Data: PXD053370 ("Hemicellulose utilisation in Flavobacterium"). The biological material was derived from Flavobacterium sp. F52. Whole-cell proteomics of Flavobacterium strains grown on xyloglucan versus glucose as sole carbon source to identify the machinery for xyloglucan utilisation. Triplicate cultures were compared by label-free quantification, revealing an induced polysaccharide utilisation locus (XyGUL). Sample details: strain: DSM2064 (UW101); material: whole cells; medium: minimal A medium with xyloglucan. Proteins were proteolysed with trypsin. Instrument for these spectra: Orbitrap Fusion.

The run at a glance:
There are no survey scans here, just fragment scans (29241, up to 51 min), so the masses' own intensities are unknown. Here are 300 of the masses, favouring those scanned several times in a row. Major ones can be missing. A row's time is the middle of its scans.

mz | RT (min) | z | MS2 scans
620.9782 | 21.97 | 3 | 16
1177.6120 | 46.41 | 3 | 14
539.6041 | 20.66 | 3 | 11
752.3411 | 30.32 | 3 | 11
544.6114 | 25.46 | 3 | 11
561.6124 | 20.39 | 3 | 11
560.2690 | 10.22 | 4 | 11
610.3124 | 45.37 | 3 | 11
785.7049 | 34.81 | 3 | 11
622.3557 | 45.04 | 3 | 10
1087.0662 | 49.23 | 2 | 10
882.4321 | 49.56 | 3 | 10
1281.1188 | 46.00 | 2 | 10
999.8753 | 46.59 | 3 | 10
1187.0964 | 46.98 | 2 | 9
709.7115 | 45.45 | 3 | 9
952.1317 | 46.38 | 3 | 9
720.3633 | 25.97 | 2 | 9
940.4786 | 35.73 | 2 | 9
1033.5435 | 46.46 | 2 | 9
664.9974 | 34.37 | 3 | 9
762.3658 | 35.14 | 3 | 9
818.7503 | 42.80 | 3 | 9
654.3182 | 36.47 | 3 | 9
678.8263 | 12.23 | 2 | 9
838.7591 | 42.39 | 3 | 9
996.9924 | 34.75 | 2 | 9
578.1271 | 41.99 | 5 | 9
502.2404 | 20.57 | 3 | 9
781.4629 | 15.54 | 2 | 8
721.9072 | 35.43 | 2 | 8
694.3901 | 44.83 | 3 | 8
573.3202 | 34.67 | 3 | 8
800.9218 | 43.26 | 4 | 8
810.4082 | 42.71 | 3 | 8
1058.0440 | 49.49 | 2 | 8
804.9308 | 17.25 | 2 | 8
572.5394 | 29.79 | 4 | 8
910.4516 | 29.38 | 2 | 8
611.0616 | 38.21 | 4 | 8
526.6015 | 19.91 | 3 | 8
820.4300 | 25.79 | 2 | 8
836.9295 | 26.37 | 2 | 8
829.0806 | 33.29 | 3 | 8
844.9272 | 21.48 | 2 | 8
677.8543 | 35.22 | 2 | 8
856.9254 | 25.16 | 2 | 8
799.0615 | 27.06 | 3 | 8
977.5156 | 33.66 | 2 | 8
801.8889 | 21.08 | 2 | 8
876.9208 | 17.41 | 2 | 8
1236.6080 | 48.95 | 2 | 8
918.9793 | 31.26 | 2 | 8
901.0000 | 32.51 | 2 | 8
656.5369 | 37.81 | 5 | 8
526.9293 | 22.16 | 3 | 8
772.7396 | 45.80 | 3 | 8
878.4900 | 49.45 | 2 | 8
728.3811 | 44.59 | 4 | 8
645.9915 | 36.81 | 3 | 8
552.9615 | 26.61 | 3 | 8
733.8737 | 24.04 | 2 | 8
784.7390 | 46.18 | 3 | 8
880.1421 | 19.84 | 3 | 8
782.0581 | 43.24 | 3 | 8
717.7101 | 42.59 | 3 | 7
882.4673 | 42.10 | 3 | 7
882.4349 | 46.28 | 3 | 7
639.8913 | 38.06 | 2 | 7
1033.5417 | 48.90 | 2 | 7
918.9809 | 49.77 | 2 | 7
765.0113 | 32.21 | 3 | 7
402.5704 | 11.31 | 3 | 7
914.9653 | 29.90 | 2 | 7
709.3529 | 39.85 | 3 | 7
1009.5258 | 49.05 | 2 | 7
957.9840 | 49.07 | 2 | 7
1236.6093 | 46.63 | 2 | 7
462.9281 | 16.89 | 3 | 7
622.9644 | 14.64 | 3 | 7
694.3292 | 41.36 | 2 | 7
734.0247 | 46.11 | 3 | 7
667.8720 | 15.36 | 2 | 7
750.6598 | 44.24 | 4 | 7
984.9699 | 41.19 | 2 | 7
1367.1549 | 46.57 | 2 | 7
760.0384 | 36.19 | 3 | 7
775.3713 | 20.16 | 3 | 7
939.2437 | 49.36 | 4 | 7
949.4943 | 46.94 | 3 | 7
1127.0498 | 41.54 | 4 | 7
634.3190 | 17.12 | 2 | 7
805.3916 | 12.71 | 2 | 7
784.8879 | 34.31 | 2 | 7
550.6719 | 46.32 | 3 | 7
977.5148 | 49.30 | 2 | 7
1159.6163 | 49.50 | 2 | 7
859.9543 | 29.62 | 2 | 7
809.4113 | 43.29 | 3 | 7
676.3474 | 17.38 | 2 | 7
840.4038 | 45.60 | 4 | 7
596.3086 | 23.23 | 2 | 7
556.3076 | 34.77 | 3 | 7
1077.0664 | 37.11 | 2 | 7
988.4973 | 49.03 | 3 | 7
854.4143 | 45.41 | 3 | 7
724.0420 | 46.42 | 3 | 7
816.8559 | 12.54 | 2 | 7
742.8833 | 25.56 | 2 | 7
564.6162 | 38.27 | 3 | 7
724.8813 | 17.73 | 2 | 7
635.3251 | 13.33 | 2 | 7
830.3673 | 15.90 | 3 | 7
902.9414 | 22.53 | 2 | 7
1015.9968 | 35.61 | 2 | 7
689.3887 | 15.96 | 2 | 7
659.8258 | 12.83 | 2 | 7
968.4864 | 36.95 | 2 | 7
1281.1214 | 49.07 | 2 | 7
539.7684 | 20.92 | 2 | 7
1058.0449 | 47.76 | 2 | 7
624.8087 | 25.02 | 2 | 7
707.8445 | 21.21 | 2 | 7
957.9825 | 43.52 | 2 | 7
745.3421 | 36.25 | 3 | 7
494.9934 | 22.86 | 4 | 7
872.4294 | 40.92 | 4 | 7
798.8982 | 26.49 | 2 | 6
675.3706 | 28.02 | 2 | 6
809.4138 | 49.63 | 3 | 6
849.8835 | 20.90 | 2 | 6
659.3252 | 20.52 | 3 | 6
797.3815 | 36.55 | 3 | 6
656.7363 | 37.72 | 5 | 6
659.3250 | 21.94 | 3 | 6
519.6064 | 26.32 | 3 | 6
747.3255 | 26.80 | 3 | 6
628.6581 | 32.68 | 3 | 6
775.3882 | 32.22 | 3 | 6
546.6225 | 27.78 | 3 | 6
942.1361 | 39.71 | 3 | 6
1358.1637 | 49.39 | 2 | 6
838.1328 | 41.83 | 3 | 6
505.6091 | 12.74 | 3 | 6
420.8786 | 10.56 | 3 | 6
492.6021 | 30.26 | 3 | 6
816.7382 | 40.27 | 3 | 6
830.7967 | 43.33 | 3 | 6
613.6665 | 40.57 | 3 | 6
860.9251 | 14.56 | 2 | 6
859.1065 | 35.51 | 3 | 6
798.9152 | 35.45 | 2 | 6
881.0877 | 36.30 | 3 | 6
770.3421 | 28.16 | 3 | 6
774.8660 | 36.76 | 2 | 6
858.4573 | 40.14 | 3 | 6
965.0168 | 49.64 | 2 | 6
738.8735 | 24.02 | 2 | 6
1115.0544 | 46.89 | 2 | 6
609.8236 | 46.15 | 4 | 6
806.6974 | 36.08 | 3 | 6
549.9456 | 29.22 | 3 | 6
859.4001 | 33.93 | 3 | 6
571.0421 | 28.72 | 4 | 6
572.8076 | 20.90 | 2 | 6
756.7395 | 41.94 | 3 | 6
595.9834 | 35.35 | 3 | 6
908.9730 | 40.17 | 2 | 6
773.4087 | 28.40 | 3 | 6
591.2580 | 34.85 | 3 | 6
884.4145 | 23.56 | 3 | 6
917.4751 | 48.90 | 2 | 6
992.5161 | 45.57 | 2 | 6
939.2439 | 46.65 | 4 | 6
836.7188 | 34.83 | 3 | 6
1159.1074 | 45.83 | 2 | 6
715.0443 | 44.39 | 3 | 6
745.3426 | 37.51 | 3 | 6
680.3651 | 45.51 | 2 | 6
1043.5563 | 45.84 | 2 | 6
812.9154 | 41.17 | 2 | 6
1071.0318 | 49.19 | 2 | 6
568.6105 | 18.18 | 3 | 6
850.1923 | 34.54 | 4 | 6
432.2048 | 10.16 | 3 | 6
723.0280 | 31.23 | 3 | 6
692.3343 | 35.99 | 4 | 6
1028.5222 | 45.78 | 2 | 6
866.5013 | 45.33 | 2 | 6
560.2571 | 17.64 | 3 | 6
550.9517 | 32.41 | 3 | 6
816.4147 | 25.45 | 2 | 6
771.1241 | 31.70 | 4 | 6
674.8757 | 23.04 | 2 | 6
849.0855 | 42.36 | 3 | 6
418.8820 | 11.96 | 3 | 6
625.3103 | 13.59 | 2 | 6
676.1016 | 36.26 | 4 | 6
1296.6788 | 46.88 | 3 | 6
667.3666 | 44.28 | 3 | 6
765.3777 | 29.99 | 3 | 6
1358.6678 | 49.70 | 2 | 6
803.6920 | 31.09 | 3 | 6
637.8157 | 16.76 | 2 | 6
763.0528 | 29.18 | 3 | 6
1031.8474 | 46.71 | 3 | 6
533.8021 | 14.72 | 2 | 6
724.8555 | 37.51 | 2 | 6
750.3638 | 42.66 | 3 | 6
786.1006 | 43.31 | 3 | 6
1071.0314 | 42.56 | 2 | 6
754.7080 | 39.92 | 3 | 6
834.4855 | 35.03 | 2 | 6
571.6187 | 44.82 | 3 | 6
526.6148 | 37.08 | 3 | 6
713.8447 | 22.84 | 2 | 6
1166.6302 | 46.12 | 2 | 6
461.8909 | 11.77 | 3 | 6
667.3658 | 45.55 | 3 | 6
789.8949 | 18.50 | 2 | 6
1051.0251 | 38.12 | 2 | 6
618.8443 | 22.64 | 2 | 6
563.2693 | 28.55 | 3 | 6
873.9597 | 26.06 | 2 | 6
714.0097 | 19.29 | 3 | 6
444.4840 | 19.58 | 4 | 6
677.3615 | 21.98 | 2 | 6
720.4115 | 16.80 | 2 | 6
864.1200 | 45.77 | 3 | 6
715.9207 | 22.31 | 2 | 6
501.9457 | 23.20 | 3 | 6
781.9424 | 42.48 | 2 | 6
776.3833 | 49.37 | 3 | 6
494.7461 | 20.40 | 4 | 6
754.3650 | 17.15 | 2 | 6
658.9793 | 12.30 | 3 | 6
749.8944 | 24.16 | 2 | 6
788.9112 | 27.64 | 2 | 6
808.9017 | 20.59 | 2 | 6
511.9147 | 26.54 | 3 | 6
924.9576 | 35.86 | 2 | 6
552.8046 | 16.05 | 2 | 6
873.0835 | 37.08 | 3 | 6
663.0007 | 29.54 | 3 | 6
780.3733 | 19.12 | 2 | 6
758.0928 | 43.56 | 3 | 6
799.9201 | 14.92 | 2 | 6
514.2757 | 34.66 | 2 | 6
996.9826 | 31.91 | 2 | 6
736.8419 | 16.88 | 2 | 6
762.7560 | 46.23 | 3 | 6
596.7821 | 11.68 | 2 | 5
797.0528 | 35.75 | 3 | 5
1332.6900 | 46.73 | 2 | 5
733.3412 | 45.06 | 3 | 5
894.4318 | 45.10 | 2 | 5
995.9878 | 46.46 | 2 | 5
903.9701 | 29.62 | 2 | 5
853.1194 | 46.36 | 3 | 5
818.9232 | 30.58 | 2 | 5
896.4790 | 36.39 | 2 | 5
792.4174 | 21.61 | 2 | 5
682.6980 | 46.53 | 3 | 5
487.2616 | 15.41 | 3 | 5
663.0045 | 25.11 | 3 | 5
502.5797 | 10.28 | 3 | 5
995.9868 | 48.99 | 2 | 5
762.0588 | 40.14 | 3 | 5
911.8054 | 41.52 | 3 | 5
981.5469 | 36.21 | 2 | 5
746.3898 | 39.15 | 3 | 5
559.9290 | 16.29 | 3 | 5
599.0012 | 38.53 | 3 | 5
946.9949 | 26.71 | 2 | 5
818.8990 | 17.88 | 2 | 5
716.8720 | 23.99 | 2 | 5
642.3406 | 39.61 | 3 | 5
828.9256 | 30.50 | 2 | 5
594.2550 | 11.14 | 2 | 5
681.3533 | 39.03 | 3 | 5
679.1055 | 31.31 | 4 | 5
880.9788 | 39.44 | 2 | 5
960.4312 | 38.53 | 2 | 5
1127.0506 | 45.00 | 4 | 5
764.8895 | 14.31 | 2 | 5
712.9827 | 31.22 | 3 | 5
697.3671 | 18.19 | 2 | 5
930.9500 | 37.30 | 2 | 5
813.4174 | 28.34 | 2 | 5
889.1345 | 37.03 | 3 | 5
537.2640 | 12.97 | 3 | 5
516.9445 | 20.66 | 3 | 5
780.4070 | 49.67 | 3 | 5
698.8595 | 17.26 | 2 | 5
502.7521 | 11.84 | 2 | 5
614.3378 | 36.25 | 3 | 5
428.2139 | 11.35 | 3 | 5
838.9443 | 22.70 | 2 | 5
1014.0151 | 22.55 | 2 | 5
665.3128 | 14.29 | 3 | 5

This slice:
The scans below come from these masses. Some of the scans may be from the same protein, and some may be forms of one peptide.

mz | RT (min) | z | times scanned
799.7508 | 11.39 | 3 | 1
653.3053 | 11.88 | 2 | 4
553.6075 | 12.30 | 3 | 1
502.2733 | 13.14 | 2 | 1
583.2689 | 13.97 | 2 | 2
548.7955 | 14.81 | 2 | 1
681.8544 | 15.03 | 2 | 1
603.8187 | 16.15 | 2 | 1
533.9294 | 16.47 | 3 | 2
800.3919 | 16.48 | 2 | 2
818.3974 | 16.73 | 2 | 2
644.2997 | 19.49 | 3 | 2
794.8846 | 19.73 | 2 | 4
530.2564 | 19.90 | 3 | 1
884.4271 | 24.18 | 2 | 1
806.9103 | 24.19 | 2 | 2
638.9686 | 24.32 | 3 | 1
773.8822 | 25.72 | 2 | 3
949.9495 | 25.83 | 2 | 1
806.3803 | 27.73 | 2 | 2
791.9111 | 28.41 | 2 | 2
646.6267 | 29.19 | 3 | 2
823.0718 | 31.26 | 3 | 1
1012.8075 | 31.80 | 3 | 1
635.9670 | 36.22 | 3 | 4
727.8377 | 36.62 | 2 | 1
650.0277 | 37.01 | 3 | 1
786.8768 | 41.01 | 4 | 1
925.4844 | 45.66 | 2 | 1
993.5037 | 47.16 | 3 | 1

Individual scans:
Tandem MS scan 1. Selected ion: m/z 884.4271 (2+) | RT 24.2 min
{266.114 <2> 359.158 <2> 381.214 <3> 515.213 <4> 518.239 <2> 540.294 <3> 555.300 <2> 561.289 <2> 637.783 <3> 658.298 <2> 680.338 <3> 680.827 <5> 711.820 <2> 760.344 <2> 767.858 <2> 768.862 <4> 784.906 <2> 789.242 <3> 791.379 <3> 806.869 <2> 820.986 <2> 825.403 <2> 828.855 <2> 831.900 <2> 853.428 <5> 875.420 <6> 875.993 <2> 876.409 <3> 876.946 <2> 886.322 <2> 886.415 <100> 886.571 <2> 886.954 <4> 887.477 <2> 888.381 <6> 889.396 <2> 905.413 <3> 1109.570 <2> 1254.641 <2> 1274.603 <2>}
Peaks accounted for: 381.21 is y3, 515.21 is b4, 888.38 is b7, 637.78 is b10++, 767.86 is b12++, 875.42 is precursor-H2O++
Candidate sequences: {"RENDMLEKEEIFSK": "90%"}
From: DNA-binding protein (BB050_00445, A0AAC9CWY9, Flavobacterium anhuiense)

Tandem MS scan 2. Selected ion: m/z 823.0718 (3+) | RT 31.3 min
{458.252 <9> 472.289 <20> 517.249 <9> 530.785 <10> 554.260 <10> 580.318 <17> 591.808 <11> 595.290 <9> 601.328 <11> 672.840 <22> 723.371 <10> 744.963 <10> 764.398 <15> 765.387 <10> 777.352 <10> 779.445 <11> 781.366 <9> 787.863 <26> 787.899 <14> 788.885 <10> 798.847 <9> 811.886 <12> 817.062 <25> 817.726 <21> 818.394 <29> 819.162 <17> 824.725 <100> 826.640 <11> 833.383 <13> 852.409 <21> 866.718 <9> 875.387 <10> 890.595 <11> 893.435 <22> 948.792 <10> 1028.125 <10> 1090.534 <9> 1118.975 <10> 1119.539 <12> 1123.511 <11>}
Peaks accounted for: 472.29 is y4, 601.33 is y5, 764.40 is y6, 893.44 is y7, 1123.51 is y9, 777.35 is y13++, 1119.54 is y19++, 672.84 is b12++, 723.37 is b13++, 787.90 is b14++, 852.41 is b15++, 818.39 is y14-NH3++, 817.06 is precursor-H2O+++
Candidate sequences: {"KTDNDKLVMLGETEEYEPLSR": "90%"}
From: Thymidine kinase (tdk, A0A444W098, Flavobacterium anhuiense)

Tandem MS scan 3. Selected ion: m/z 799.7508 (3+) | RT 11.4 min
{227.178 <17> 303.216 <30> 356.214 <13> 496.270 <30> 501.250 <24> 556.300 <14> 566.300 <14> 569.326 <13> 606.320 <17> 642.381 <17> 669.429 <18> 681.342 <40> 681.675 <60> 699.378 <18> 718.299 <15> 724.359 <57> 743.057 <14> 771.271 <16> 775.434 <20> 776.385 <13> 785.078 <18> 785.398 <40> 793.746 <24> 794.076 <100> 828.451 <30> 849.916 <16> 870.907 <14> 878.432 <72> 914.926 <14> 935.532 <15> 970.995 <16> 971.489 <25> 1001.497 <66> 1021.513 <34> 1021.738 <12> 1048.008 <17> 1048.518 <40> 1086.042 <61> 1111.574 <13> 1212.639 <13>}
Peaks accounted for: 303.22 is y2, 776.39 is y6, 1001.50 is y8, 501.25 is y8++, 785.40 is y14++, 849.92 is y15++, 878.43 is y16++, 971.00 is y18++, 1021.51 is y19++, 681.34 is y19+++, 1086.04 is y20++, 724.36 is y20+++, 227.18 is b2, 356.21 is b3, 642.38 is b6, 828.45 is b8, 606.32 is b12++, 1048.01 is b20++, 1111.57 is y9-H2O, 556.30 is y9-H2O++, 496.27 is b5-H2O, 793.75 is precursor-H2O+++, 794.08 is precursor-NH3+++, 681.68 is y19+++ isotope, 971.49 is y18++ isotope, 1048.52 is b20++ isotope
Candidate sequences: {"LIETGKGEPNATGKPQTENEKR": "90%"}

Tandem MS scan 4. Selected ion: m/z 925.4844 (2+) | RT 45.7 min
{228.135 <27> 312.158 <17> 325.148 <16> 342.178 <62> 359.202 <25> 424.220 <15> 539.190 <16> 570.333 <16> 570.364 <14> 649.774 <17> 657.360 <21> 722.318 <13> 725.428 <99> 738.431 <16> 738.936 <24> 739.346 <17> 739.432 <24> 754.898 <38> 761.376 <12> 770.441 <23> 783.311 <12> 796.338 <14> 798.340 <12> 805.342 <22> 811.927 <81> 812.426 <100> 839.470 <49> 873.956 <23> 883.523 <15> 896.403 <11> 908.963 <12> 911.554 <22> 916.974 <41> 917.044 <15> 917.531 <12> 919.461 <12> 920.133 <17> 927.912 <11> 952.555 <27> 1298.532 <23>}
Peaks accounted for: 570.33 is y4, 657.36 is y5, 770.44 is y6, 883.52 is y7, 754.90 is y13++, 811.93 is y14++, 228.14 is b2, 342.18 is b3, 739.35 is b7, 325.15 is b3-NH3, 722.32 is b7-NH3, 916.97 is precursor-NH3++, 812.43 is y14++ isotope
Candidate sequences: {"NINPDNADLILSFLYK": "90%"}

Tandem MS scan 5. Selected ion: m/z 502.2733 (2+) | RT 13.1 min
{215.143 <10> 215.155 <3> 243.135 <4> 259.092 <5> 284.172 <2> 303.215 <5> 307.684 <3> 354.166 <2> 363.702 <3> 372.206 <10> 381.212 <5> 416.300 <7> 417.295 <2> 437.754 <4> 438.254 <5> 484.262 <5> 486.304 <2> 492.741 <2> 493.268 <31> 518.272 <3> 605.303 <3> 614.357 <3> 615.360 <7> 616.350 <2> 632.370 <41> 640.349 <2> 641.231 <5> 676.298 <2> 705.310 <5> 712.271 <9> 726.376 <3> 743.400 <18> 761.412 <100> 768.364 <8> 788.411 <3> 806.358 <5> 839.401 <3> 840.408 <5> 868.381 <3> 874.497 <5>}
Peaks accounted for: 303.22 is y2, 416.30 is y3, 632.37 is y5, 761.41 is y6, 381.21 is y6++, 874.50 is y7, 437.75 is y7++, 243.14 is b2, 486.30 is y4-NH3, 614.36 is y5-H2O, 307.68 is y5-H2O++, 743.40 is y6-H2O, 372.21 is y6-H2O++, 354.17 is b3-H2O, 215.14 is a2, 493.27 is precursor-H2O++, 259.09 is internal-EE
Candidate sequences: {"EIEESLKR": "98%"}

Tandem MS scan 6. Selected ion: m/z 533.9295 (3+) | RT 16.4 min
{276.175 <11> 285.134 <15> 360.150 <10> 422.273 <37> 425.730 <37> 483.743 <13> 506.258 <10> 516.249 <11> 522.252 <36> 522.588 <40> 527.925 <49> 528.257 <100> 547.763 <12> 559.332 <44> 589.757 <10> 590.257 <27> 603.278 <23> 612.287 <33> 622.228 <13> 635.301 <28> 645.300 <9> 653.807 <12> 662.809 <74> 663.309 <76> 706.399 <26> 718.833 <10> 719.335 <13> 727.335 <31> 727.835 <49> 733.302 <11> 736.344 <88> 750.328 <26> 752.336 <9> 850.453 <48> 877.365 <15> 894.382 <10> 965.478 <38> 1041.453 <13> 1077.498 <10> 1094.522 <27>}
Peaks accounted for: 422.27 is y3, 559.33 is y4, 706.40 is y5, 850.45 is y7, 425.73 is y7++, 965.48 is y8, 1094.52 is y9, 547.76 is y9++, 612.29 is y10++, 662.81 is y11++, 736.34 is y12++, 506.26 is b4, 635.30 is b5, 750.33 is b6, 894.38 is b8, 1041.45 is b9, 589.76 is b10++, 727.34 is b12++, 1077.50 is y9-NH3, 603.28 is y10-H2O++, 653.81 is y11-H2O++, 727.84 is y12-NH3++, 733.30 is b6-NH3, 527.93 is precursor-H2O+++, 528.26 is precursor-NH3+++, 285.13 is internal-FH, 663.31 is y11++ isotope
Candidate sequences: {"KFTEEDGSFHFKK": "99%"}
From: DNA-binding protein (BB050_00445, A0AAC9CWY9, Flavobacterium anhuiense)

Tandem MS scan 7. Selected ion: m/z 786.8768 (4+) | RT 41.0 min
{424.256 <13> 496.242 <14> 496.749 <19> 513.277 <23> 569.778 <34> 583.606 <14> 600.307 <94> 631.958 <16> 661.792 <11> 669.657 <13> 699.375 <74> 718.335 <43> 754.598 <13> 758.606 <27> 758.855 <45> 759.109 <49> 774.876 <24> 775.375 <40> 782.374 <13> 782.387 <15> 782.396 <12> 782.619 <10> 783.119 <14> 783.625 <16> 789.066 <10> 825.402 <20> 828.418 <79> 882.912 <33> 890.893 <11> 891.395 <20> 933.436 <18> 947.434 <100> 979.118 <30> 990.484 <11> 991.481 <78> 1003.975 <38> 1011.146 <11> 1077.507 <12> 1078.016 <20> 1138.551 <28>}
Peaks accounted for: 513.28 is y5, 600.31 is y6, 699.38 is y7, 828.42 is y8, 991.48 is y9, 496.24 is y9++, 1138.55 is y10, 569.78 is y10++, 1011.15 is y27+++, 758.61 is y27++++, 424.26 is b4, 718.34 is b13++, 774.88 is b14++, 825.40 is b15++, 882.91 is b16++, 947.43 is b17++, 1003.98 is b18++, 1077.51 is b19++, 782.37 is precursor-H2O++++, 782.62 is precursor-NH3++++, 758.86 is y27++++ isotope, 759.11 is y27++++ 2nd isotope, 775.38 is b14++ isotope, 1078.02 is b19++ isotope
Candidate sequences: {"LPNVELMHNDSGQITDEIFYEVSAGHTK": "90%"}

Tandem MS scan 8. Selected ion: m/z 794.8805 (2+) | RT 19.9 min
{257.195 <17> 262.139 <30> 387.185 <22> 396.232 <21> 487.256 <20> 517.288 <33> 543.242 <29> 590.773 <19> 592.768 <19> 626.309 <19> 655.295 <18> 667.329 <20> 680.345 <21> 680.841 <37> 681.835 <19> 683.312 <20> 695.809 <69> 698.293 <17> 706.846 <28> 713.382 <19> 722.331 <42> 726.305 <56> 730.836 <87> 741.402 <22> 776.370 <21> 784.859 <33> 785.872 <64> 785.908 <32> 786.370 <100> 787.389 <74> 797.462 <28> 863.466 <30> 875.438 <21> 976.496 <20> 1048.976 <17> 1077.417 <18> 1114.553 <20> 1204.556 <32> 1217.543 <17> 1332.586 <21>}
Peaks accounted for: 262.14 is y2, 726.31 is y5, 1217.54 is y9, 1332.59 is y10, 730.84 is y11++, 257.20 is b2, 863.47 is b7, 722.33 is y11-NH3++, 785.87 is precursor-H2O++, 786.37 is precursor-NH3++
Candidate sequences: {"KKDYNTIWYDDK": "90%"}

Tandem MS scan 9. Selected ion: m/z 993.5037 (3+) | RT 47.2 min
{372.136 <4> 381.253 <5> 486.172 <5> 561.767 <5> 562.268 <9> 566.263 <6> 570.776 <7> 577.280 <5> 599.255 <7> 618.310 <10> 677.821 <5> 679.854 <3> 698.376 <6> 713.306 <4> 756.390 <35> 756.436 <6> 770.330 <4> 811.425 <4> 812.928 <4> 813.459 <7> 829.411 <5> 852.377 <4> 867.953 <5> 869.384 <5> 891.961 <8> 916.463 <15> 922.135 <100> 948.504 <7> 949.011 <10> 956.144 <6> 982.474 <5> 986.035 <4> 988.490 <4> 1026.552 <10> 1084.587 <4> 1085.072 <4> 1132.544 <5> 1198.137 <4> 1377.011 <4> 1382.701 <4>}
Peaks accounted for: 698.38 is y6, 829.41 is y7, 566.26 is y10++, 756.39 is y14++, 812.93 is y15++, 891.96 is y17++, 948.50 is y18++, 1026.55 is y20++, 1382.70 is y26++, 922.14 is y26+++, 811.43 is y7-H2O, 486.17 is internal-PNC(cam)N, 599.26 is internal-PNC(cam)NL, 949.01 is y18++ isotope
Candidate sequences: {"DVPNC(cam)NLNGVLGTLPGIIGNMMAHETLK": "90%"}
From: Molybdopterin-synthase adenylyltransferase (NU08_3766, A0A444VUP1, Flavobacterium anhuiense)

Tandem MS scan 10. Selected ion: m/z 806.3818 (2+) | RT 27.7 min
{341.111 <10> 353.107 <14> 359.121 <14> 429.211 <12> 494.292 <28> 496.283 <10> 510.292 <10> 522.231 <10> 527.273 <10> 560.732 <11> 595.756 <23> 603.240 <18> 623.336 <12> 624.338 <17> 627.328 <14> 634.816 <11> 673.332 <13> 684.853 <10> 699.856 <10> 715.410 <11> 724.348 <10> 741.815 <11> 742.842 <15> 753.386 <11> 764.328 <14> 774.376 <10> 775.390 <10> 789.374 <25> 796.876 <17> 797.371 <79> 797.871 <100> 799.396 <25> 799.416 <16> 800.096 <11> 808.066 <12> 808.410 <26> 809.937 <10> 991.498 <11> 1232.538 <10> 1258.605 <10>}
Peaks accounted for: 494.29 is y4, 623.34 is y5, 627.33 is y10++, 359.12 is b3, 603.24 is b5, 991.50 is y8-H2O, 341.11 is b3-H2O, 797.37 is precursor-H2O++, 797.87 is precursor-NH3++
Candidate sequences: {"ENDMLEKEEIFSK": "90%"}
From: DNA-binding protein (BB050_00445, A0AAC9CWY9, Flavobacterium anhuiense)

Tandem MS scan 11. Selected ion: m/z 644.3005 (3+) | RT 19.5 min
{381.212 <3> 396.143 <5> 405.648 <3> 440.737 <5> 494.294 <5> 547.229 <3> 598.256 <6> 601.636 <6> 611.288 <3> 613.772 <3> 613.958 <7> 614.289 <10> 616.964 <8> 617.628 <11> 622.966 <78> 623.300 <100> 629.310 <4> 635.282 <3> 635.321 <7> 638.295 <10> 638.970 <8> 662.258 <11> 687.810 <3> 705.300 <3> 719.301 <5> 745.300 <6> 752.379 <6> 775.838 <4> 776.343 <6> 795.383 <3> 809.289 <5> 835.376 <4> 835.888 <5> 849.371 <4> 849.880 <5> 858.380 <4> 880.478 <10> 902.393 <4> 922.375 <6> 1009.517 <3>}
Compared with scan 1, this peptide measures about 163.04 Da heavier. Shared peaks include scan 1's y3. Shifted by that mass, divided by the ion's charge: scan 1's b10++ to 719.30 (b11++ here), b12++ to 849.37 (b13++ here).
Peaks accounted for: 381.21 is y3, 494.29 is y4, 752.38 is y6, 880.48 is y7, 440.74 is y7++, 1009.52 is y8, 635.32 is y10++, 547.23 is b4, 662.26 is b5, 809.29 is b6, 922.38 is b7, 719.30 is b11++, 775.84 is b12++, 849.37 is b13++, 598.26 is b5-CH4SO, 396.14 is b6-H2O++, 858.38 is b7-CH4SO, 622.97 is precursor-CH4SO+++, 638.30 is precursor-H2O+++, 623.30 is precursor-CH4SO+++ isotope, 776.34 is b12++ isotope, 849.88 is b13++ isotope
Candidate sequences: {"M(ox)RENDM(ox)LEKEEIFSK": "99%"}
From: DNA-binding protein (BB050_00445, A0AAC9CWY9, Flavobacterium anhuiense)

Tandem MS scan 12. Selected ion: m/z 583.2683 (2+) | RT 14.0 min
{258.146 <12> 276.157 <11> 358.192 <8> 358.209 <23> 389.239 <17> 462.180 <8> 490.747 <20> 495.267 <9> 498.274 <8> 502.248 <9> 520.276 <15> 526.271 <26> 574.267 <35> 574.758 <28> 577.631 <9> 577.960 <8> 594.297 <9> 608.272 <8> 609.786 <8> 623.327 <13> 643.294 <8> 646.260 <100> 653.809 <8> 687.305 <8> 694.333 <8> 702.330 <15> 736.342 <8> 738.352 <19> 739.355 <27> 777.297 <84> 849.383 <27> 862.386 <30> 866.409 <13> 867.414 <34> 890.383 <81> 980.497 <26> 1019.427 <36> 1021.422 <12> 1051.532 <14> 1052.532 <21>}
Peaks accounted for: 276.16 is y2, 389.24 is y3, 520.28 is y4, 646.26 is b5, 777.30 is b6, 890.38 is b7, 1019.43 is b8, 258.15 is y2-H2O, 862.39 is a7, 574.27 is precursor-H2O++, 574.76 is precursor-NH3++
Candidate sequences: {"MRENDMLEK": "99%"}
From: DNA-binding protein (BB050_00445, A0AAC9CWY9, Flavobacterium anhuiense)

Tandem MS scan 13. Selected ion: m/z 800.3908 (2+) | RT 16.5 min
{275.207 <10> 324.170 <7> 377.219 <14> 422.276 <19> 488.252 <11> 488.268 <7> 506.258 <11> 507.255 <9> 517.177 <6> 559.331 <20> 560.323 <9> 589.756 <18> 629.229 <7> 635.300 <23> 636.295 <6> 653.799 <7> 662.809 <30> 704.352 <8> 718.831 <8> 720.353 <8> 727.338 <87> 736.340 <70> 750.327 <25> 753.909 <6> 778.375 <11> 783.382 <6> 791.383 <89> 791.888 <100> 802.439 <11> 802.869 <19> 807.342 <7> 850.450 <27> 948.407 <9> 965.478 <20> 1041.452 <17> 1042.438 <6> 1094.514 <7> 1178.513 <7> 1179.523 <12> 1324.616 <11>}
The same neutral mass as scan 6, in a different charge state and at about the same time. The peaks in common include scan 6's b12++, y3, y4, y7, y8, y9, y11++ and y12++.
Peaks accounted for: 275.21 is y2, 422.28 is y3, 559.33 is y4, 850.45 is y7, 965.48 is y8, 1094.51 is y9, 1324.62 is y11, 662.81 is y11++, 736.34 is y12++, 377.22 is b3, 506.26 is b4, 635.30 is b5, 750.33 is b6, 807.34 is b7, 1041.45 is b9, 1178.51 is b10, 589.76 is b10++, 727.34 is b12++, 653.80 is y11-H2O++, 488.25 is b4-H2O, 718.83 is b12-NH3++, 791.38 is precursor-H2O++, 791.89 is precursor-NH3++
Candidate sequences: {"KFTEEDGSFHFKK": "99%"}
From: DNA-binding protein (BB050_00445, A0AAC9CWY9, Flavobacterium anhuiense)

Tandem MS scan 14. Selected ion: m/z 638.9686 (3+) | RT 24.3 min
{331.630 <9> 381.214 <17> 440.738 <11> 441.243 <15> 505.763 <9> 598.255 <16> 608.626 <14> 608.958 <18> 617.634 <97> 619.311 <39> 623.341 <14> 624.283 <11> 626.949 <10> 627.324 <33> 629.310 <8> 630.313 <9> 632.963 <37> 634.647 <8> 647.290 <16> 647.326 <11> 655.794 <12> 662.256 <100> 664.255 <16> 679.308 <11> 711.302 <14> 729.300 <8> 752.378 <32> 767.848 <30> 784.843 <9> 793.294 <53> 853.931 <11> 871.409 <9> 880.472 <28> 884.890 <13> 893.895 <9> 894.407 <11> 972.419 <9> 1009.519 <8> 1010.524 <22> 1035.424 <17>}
Relative to scan 11, this peptide measures about 16.00 Da lighter. Recurring here: that scan's b5, y3, y6, y7, y7++ and y8. Shifted by that mass, divided by the ion's charge: scan 11's b6 to 793.29, b11++ to 711.30, b12++ to 767.85, y10++ to 627.32.
Peaks accounted for: 381.21 is y3, 623.34 is y5, 752.38 is y6, 880.47 is y7, 440.74 is y7++, 1009.52 is y8, 627.32 is y10++, 662.26 is b5, 331.63 is b5++, 793.29 is b6, 1035.42 is b8, 711.30 is b11++, 767.85 is b12++, 884.89 is b14++, 598.26 is b5-CH4SO, 729.30 is b6-CH4SO, 617.63 is precursor-CH4SO+++, 632.96 is precursor-H2O+++
Candidate sequences: {"M(ox)RENDMLEKEEIFSK": "99%"}
From: DNA-binding protein (BB050_00445, A0AAC9CWY9, Flavobacterium anhuiense)

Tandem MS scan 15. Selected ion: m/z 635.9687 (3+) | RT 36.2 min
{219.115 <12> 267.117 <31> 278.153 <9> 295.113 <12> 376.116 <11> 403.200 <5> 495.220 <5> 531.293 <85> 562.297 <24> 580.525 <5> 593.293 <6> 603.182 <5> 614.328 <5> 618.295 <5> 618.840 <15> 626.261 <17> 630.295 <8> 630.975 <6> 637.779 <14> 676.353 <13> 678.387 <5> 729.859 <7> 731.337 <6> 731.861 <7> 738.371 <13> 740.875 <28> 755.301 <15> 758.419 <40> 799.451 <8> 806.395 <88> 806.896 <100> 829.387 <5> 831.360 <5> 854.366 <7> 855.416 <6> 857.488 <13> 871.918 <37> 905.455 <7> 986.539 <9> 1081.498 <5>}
Peaks accounted for: 278.15 is y2, 531.29 is y5, 758.42 is y8, 857.49 is y9, 986.54 is y10, 562.30 is y11++, 618.84 is y12++, 676.35 is y13++, 740.88 is y14++, 806.40 is y15++, 871.92 is y16++, 295.11 is b2, 267.12 is a2, 630.30 is precursor-NH3+++, 376.12 is internal-MED, 495.22 is internal-EDIH, 806.90 is y15++ isotope
Candidate sequences: {"YMMEDIHEVGGIPGVMK": "99%"}

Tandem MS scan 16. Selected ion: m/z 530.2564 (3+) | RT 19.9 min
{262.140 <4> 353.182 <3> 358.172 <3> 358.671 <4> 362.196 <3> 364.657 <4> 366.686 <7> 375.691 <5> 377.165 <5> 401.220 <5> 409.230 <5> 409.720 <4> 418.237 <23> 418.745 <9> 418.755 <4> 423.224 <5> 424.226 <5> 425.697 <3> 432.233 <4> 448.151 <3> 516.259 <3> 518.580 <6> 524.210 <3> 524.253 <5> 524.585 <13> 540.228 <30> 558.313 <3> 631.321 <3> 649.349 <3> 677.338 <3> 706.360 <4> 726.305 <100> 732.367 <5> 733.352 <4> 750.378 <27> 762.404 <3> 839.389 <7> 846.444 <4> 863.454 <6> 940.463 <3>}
Same neutral mass as scan 8, in a different charge state and at about the same time. Recurring here: that scan's b7, y2 and y5.
Peaks accounted for: 262.14 is y2, 377.17 is y3, 540.23 is y4, 726.31 is y5, 839.39 is y6, 750.38 is b6, 375.69 is b6++, 863.45 is b7, 432.23 is b7++, 631.32 is b5-H2O, 732.37 is b6-H2O, 733.35 is b6-NH3, 366.69 is b6-H2O++, 423.22 is b7-H2O++, 524.25 is precursor-H2O+++, 524.59 is precursor-NH3+++, 401.22 is internal-TIW
Candidate sequences: {"KKDYNTIWYDDK": "90%"}

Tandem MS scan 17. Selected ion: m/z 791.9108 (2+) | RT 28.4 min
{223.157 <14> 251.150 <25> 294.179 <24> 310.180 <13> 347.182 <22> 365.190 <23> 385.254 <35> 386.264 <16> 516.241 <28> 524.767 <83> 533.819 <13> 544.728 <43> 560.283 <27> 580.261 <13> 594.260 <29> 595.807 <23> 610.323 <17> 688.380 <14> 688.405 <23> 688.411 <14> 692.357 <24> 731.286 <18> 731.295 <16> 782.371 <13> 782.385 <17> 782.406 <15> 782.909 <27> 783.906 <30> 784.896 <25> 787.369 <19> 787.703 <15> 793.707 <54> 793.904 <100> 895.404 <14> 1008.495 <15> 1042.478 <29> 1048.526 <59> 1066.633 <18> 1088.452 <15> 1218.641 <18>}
Peaks accounted for: 310.18 is y2, 895.40 is y7, 1008.50 is y8, 1218.64 is y10, 251.15 is b2, 365.19 is b3, 688.41 is b6, 347.18 is b3-H2O, 223.16 is a2, 782.91 is precursor-H2O++
Candidate sequences: {"HINPLLNDDQLYK": "90%"}

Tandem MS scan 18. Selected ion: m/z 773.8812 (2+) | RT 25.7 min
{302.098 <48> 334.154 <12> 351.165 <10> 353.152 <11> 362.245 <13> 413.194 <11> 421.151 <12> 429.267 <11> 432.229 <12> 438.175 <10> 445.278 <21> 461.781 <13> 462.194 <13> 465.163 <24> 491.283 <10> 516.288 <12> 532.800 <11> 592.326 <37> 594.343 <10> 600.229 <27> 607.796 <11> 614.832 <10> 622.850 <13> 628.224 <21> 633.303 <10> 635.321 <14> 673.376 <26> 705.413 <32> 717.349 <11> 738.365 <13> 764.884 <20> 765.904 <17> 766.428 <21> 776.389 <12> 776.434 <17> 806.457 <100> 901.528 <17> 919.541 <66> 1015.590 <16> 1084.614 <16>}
Peaks accounted for: 362.25 is y3, 491.28 is y4, 592.33 is y5, 705.41 is y6, 806.46 is y7, 919.54 is y8, 738.37 is y12++, 302.10 is b3, 465.16 is b4, 628.22 is b5, 901.53 is y8-H2O, 532.80 is y9-H2O++, 614.83 is y10-NH3++, 600.23 is a5, 764.88 is precursor-H2O++
Candidate sequences: {"ADDYYITITESKK": "99%"}
From: DNA-binding protein (BB050_00445, A0AAC9CWY9, Flavobacterium anhuiense)

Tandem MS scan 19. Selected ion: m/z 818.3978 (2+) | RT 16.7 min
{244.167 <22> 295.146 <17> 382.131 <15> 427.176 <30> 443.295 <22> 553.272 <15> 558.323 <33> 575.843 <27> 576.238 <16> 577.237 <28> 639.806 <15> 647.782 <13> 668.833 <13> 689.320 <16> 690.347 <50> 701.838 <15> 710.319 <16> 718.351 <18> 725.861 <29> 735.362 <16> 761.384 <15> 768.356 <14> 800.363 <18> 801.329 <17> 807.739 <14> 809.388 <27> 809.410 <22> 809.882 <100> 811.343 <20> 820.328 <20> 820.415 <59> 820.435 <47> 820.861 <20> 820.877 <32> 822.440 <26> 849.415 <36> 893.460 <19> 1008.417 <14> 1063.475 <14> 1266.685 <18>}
Peaks accounted for: 244.17 is y2, 735.36 is y6, 849.42 is y7, 639.81 is y10++, 1063.48 is b8, 718.35 is y6-NH3, 427.18 is b4-NH3, 809.39 is precursor-NH3++
Candidate sequences: {"EINSRWNYVNDPK selected as M+1": "55%", "SDALM(ox)RARNFPVEN": "10%"}
From: Transglutaminase-like enzyme, putative cysteine protease (NU08_2260, A0A444VYR0, Flavobacterium anhuiense), if the peptide is right

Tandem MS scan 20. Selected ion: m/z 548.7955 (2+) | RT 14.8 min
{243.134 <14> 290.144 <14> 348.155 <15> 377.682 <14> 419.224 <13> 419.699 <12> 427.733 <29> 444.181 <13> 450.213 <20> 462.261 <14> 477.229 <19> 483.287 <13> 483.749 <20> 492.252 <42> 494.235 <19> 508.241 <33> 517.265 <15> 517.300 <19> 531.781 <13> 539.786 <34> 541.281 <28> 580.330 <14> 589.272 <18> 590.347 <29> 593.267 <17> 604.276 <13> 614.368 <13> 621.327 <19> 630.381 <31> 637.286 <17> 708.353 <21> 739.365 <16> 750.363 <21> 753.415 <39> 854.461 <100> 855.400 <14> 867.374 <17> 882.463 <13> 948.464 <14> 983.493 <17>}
Peaks accounted for: 462.26 is y4, 590.35 is y5, 753.42 is y6, 854.46 is y7, 427.73 is y7++, 983.49 is y8, 492.25 is y8++, 243.13 is b2, 750.36 is b6, 419.22 is y7-NH3++, 483.75 is y8-NH3++, 539.79 is precursor-H2O++, 508.24 is internal-TYKD
Candidate sequences: {"LETYKDISK": "99%"}

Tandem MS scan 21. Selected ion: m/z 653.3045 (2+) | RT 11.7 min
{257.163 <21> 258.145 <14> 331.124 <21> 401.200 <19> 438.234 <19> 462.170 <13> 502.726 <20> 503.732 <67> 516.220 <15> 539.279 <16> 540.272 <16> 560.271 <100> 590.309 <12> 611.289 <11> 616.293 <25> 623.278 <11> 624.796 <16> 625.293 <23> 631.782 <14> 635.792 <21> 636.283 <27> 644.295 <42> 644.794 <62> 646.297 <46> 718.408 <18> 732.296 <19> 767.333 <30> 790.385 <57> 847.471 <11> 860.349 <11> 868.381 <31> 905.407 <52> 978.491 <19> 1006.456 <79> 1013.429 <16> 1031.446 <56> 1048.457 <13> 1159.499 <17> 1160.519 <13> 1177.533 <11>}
Peaks accounted for: 438.23 is y3, 539.28 is y4, 790.39 is y6, 905.41 is y7, 1006.46 is y8, 503.73 is y8++, 560.27 is y9++, 624.80 is y10++, 401.20 is b4, 516.22 is b5, 767.33 is b7, 868.38 is b8, 1031.45 is b9, 1159.50 is b10, 257.16 is y2-H2O, 258.15 is y2-NH3, 616.29 is y10-NH3++, 1013.43 is b9-H2O, 644.30 is precursor-H2O++, 644.79 is precursor-NH3++, 625.29 is y10++ isotope
Candidate sequences: {"GEITDHNTYQK": "99%"}

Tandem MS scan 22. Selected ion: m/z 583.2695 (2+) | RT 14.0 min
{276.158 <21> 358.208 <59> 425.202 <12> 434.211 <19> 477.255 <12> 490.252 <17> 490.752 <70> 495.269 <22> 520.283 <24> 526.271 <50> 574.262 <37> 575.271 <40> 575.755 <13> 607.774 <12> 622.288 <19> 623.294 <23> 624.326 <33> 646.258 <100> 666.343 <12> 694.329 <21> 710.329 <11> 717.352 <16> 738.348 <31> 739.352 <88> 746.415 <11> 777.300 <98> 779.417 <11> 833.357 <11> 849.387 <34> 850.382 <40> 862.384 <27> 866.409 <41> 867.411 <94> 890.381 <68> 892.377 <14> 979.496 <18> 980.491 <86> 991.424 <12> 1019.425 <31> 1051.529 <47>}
Same precursor as scan 12 and at about the same time. Shared peaks include that scan's b5, b6, b7, b8, y2 and y4.
Peaks accounted for: 276.16 is y2, 520.28 is y4, 646.26 is b5, 777.30 is b6, 890.38 is b7, 1019.43 is b8, 862.38 is a7, 991.42 is a8, 574.26 is precursor-H2O++
Candidate sequences: {"MRENDMLEK": "95%"}
From: DNA-binding protein (BB050_00445, A0AAC9CWY9, Flavobacterium anhuiense)

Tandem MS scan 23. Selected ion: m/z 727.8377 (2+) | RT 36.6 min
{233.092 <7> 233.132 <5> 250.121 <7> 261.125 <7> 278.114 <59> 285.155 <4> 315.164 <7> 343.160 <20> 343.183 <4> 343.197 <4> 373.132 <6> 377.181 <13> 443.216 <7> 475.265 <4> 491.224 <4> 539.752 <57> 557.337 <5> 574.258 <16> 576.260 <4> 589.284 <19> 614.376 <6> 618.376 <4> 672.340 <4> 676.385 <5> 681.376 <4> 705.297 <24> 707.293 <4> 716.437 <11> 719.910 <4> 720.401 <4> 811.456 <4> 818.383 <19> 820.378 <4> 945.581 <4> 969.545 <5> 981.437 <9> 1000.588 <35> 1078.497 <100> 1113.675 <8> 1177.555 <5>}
Peaks accounted for: 443.22 is y3, 574.26 is y4, 705.30 is y5, 818.38 is y6, 981.44 is y7, 491.22 is y7++, 1078.50 is y8, 539.75 is y8++, 1177.56 is y9, 589.28 is y9++, 278.11 is b2, 377.18 is b3, 250.12 is a2, 261.13 is internal-PY
Candidate sequences: {"YNVPYIMMHMR": "99%"}
From: Dihydropteroate synthase (NU08_4452, A0A444VSD5, Flavobacterium anhuiense)

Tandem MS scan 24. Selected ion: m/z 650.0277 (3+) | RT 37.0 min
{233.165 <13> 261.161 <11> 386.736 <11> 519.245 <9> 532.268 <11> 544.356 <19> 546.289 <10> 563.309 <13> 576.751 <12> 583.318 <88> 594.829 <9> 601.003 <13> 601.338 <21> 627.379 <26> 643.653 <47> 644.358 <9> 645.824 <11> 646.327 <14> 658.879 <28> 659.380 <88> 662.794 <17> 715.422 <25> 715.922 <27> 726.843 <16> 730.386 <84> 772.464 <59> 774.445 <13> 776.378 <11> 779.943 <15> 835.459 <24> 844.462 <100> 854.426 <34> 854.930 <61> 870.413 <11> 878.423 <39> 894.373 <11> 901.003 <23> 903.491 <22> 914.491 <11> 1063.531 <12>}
Peaks accounted for: 544.36 is y4, 659.38 is y5, 772.46 is y6, 386.74 is y6++, 594.83 is y10++, 658.88 is y11++, 715.42 is y12++, 779.94 is y13++, 844.46 is y14++, 563.31 is y14+++, 901.00 is y15++, 601.00 is y15+++, 261.16 is b2, 519.25 is b4, 1063.53 is b9, 532.27 is b9++, 835.46 is y14-H2O++, 233.17 is a2, 644.36 is precursor-NH3+++, 601.34 is y15+++ isotope, 715.92 is y12++ isotope
Candidate sequences: {"FLEELKSESILDQIKR": "99%"}

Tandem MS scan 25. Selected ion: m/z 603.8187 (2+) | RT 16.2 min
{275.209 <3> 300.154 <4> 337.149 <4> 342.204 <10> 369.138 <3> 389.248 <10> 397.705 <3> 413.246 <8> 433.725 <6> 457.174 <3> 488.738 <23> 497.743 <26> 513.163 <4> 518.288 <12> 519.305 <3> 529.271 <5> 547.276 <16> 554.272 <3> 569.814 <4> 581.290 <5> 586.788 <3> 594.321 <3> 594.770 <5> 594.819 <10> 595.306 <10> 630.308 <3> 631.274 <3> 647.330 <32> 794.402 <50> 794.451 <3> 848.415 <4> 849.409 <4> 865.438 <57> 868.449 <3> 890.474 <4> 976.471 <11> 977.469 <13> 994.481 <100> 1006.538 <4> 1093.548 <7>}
Peaks accounted for: 275.21 is y2, 389.25 is y3, 518.29 is y4, 647.33 is y5, 794.40 is y6, 397.71 is y6++, 865.44 is y7, 994.48 is y8, 497.74 is y8++, 1093.55 is y9, 547.28 is y9++, 342.20 is b3, 630.31 is y5-NH3, 848.42 is y7-NH3, 976.47 is y8-H2O, 488.74 is y8-H2O++, 594.82 is precursor-H2O++, 595.31 is precursor-NH3++, 300.15 is internal-VEA, 977.47 is y8-H2O isotope
Candidate sequences: {"LVEAFEENKK": "99%"}

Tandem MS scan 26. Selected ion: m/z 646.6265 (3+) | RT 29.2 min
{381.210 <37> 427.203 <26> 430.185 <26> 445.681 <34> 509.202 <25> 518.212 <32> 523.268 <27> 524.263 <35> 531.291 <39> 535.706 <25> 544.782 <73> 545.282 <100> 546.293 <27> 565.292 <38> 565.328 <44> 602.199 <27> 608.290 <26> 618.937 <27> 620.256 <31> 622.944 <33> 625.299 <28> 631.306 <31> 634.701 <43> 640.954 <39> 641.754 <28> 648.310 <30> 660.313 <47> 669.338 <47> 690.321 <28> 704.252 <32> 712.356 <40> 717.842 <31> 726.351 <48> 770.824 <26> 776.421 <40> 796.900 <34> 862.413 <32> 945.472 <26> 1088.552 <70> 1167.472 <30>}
Peaks accounted for: 531.29 is y5, 625.30 is precursor-CH4SO+++, 640.95 is precursor-NH3+++
Candidate sequences: {"YM(ox)M(ox)EDIHEVGGIPGVMK": "60%"}

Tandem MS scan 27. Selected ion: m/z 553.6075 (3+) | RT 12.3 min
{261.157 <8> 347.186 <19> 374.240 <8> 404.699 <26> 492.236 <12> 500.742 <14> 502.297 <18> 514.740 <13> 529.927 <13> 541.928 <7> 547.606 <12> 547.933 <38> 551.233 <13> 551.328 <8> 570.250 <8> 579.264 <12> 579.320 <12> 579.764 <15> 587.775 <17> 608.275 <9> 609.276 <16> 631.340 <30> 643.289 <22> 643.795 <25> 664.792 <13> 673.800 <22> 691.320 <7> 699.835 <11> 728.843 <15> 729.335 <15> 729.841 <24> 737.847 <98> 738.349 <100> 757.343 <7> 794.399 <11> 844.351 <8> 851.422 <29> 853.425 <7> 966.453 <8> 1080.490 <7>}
Peaks accounted for: 261.16 is y2, 374.24 is y3, 502.30 is y4, 631.34 is y5, 794.40 is y6, 851.42 is y7, 966.45 is y8, 1080.49 is y9, 609.28 is y10++, 673.80 is y11++, 737.85 is y12++, 492.24 is y12+++, 529.93 is y13+++, 579.32 is b5, 347.19 is b6++, 404.70 is b7++, 514.74 is b9++, 579.26 is b10++, 643.29 is b11++, 699.84 is b12++, 664.79 is y11-H2O++, 728.84 is y12-H2O++, 729.34 is y12-NH3++, 570.25 is b10-H2O++, 691.32 is b12-NH3++, 551.33 is a5, 547.61 is precursor-H2O+++, 547.93 is precursor-NH3+++, 579.76 is b10++ isotope, 643.80 is b11++ isotope, 729.84 is y12-NH3++ isotope, 738.35 is y12++ isotope
Candidate sequences: {"AIKEHNDGYEQLNK": "99%"}

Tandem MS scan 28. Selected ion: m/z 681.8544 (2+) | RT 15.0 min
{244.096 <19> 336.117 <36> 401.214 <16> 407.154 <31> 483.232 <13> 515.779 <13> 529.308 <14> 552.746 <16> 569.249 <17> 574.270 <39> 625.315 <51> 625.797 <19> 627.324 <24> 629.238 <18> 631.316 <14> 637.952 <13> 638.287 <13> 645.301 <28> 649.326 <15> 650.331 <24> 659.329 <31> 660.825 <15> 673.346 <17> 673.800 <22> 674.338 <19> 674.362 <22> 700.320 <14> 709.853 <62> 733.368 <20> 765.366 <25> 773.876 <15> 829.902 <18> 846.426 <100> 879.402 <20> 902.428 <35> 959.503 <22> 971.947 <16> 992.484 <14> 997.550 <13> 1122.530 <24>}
Peaks accounted for: 879.40 is y8, 992.48 is y9, 625.32 is y11++, 552.75 is y10-NH3++, 673.35 is precursor-NH3++
Candidate sequences: {"IKEIESNLSDSK": "90%"}

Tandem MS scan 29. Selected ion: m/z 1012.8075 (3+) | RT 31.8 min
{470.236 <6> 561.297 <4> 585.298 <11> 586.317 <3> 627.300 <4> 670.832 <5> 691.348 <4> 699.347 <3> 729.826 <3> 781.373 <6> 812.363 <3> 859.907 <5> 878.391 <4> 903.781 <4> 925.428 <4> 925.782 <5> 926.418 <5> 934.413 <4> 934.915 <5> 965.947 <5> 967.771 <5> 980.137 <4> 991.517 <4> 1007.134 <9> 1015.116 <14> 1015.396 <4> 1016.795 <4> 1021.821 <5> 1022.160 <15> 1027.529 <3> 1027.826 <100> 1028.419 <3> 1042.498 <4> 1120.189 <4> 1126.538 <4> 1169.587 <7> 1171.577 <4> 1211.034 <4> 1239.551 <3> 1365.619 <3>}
Peaks accounted for: 470.24 is y4, 1169.59 is y11, 585.30 is y11++, 670.83 is y13++, 699.35 is y14++, 859.91 is y17++, 965.95 is y19++, 925.43 is y27+++, 561.30 is b5, 934.41 is b18++, 729.83 is b14-H2O++, 1007.13 is precursor-NH3+++, 934.92 is b18++ isotope
Candidate sequences: {"YVNAIHSSSFPDGTYGGNPGGFVIEGEHK": "90%"}

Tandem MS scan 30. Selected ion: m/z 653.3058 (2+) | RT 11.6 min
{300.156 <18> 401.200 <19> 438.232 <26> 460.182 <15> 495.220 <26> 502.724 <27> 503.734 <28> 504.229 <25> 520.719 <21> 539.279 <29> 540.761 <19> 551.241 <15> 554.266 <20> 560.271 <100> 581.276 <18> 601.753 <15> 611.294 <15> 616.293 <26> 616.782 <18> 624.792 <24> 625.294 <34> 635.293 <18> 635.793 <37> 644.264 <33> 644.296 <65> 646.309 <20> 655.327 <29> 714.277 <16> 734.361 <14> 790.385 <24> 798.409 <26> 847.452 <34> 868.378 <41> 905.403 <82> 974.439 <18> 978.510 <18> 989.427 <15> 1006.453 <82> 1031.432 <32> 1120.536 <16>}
Same precursor as scan 21 and at about the same time. Recurring here: scan 21's y3, y4, y6, y7, y8, y8++, y9++ and y10++.
Peaks accounted for: 438.23 is y3, 539.28 is y4, 790.39 is y6, 905.40 is y7, 1006.45 is y8, 503.73 is y8++, 560.27 is y9++, 624.79 is y10++, 300.16 is b3, 401.20 is b4, 868.38 is b8, 1031.43 is b9, 989.43 is y8-NH3, 495.22 is y8-NH3++, 644.30 is precursor-H2O++, 625.29 is y10++ isotope
Candidate sequences: {"GEITDHNTYQK": "99%"}

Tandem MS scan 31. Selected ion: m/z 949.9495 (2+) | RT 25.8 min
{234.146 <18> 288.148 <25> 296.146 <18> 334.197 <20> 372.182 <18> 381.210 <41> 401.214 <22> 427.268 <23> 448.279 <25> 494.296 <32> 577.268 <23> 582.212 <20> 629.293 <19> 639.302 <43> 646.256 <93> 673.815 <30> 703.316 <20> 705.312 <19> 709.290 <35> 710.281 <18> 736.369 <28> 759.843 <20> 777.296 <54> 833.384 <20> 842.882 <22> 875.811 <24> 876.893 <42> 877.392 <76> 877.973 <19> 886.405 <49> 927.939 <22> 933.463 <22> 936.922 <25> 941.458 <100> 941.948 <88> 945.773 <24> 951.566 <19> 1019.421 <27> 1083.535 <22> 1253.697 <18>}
Against scan 14, the neutral mass is about 16.00 Da lighter. The peaks in common include scan 14's y3. Shifted by that mass, divided by the ion's charge: that scan's b5 to 646.26, b6 to 777.30, b8 to 1019.42, b12++ to 759.84, b14++ to 876.89.
Peaks accounted for: 234.15 is y2, 381.21 is y3, 494.30 is y4, 288.15 is b2, 646.26 is b5, 777.30 is b6, 1019.42 is b8, 759.84 is b12++, 833.38 is b13++, 876.89 is b14++, 877.39 is b14++ isotope
Candidate sequences: {"MRENDMLEKEEIFSK": "99%"}
From: DNA-binding protein (BB050_00445, A0AAC9CWY9, Flavobacterium anhuiense)

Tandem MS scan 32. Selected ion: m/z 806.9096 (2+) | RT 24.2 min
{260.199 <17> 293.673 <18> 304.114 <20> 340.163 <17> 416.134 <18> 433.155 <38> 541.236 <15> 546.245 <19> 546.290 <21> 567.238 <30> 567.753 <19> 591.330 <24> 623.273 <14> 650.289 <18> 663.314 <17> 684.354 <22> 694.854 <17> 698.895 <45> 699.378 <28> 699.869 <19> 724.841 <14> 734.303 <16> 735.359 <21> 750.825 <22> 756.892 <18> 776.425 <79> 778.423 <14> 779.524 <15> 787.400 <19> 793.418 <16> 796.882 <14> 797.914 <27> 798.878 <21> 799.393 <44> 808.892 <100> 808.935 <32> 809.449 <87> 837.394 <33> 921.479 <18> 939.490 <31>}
Peaks accounted for: 260.20 is y2, 776.43 is y6, 939.49 is y7, 304.11 is b3, 433.16 is b4, 546.25 is b5, 837.39 is b7, 797.91 is precursor-H2O++
Candidate sequences: {"TDSEIKYPQYQLK": "99%"}

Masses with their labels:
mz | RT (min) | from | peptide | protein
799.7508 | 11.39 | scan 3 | LIETGKGEPNATGKPQTENEKR | -
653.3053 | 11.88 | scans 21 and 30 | GEITDHNTYQK | -
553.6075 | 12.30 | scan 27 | AIKEHNDGYEQLNK | -
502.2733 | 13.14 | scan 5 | EIEESLKR | -
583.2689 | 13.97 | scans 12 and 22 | MRENDMLEK | DNA-binding protein (A0AAC9CWY9)
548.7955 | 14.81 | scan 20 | LETYKDISK | -
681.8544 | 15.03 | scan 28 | IKEIESNLSDSK | -
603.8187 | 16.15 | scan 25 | LVEAFEENKK | -
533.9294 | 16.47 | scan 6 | KFTEEDGSFHFKK | DNA-binding protein (A0AAC9CWY9)
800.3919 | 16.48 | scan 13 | KFTEEDGSFHFKK | DNA-binding protein (A0AAC9CWY9)
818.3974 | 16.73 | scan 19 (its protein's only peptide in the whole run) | EINSRWNYVNDPK selected as M+1 (uncertain) | Transglutaminase-like enzyme, putative cysteine protease (A0A444VYR0), if the peptide is right (rests on one peptide)
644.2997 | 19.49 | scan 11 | M(ox)RENDM(ox)LEKEEIFSK | DNA-binding protein (A0AAC9CWY9)
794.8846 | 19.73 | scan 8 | KKDYNTIWYDDK | -
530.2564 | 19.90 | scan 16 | KKDYNTIWYDDK | -
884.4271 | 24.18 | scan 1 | RENDMLEKEEIFSK | DNA-binding protein (A0AAC9CWY9)
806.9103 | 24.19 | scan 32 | TDSEIKYPQYQLK | -
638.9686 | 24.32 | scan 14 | M(ox)RENDMLEKEEIFSK | DNA-binding protein (A0AAC9CWY9)
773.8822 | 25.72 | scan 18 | ADDYYITITESKK | DNA-binding protein (A0AAC9CWY9)
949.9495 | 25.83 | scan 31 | MRENDMLEKEEIFSK | DNA-binding protein (A0AAC9CWY9)
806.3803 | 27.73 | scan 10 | ENDMLEKEEIFSK | DNA-binding protein (A0AAC9CWY9)
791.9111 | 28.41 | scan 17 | HINPLLNDDQLYK | -
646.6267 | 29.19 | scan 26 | YM(ox)M(ox)EDIHEVGGIPGVMK (uncertain) | -
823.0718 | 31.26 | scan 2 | KTDNDKLVMLGETEEYEPLSR | tdk
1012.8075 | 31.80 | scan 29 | YVNAIHSSSFPDGTYGGNPGGFVIEGEHK | -
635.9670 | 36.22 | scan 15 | YMMEDIHEVGGIPGVMK | -
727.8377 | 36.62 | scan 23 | YNVPYIMMHMR | Dihydropteroate synthase (A0A444VSD5)
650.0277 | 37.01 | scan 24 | FLEELKSESILDQIKR | -
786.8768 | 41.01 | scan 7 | LPNVELMHNDSGQITDEIFYEVSAGHTK | -
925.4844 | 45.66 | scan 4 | NINPDNADLILSFLYK | -
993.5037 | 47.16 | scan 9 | DVPNC(cam)NLNGVLGTLPGIIGNMMAHETLK | Molybdopterin-synthase adenylyltransferase (A0A444VUP1)

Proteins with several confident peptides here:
- Scans 1, 6, 10, 11, 12, 13, 14, 18, 22 and 31: 6 peptides of DNA-binding protein (BB050_00445, A0AAC9CWY9, Flavobacterium anhuiense). These scans cover residues 6-20 and 38-62 of its 127 residues.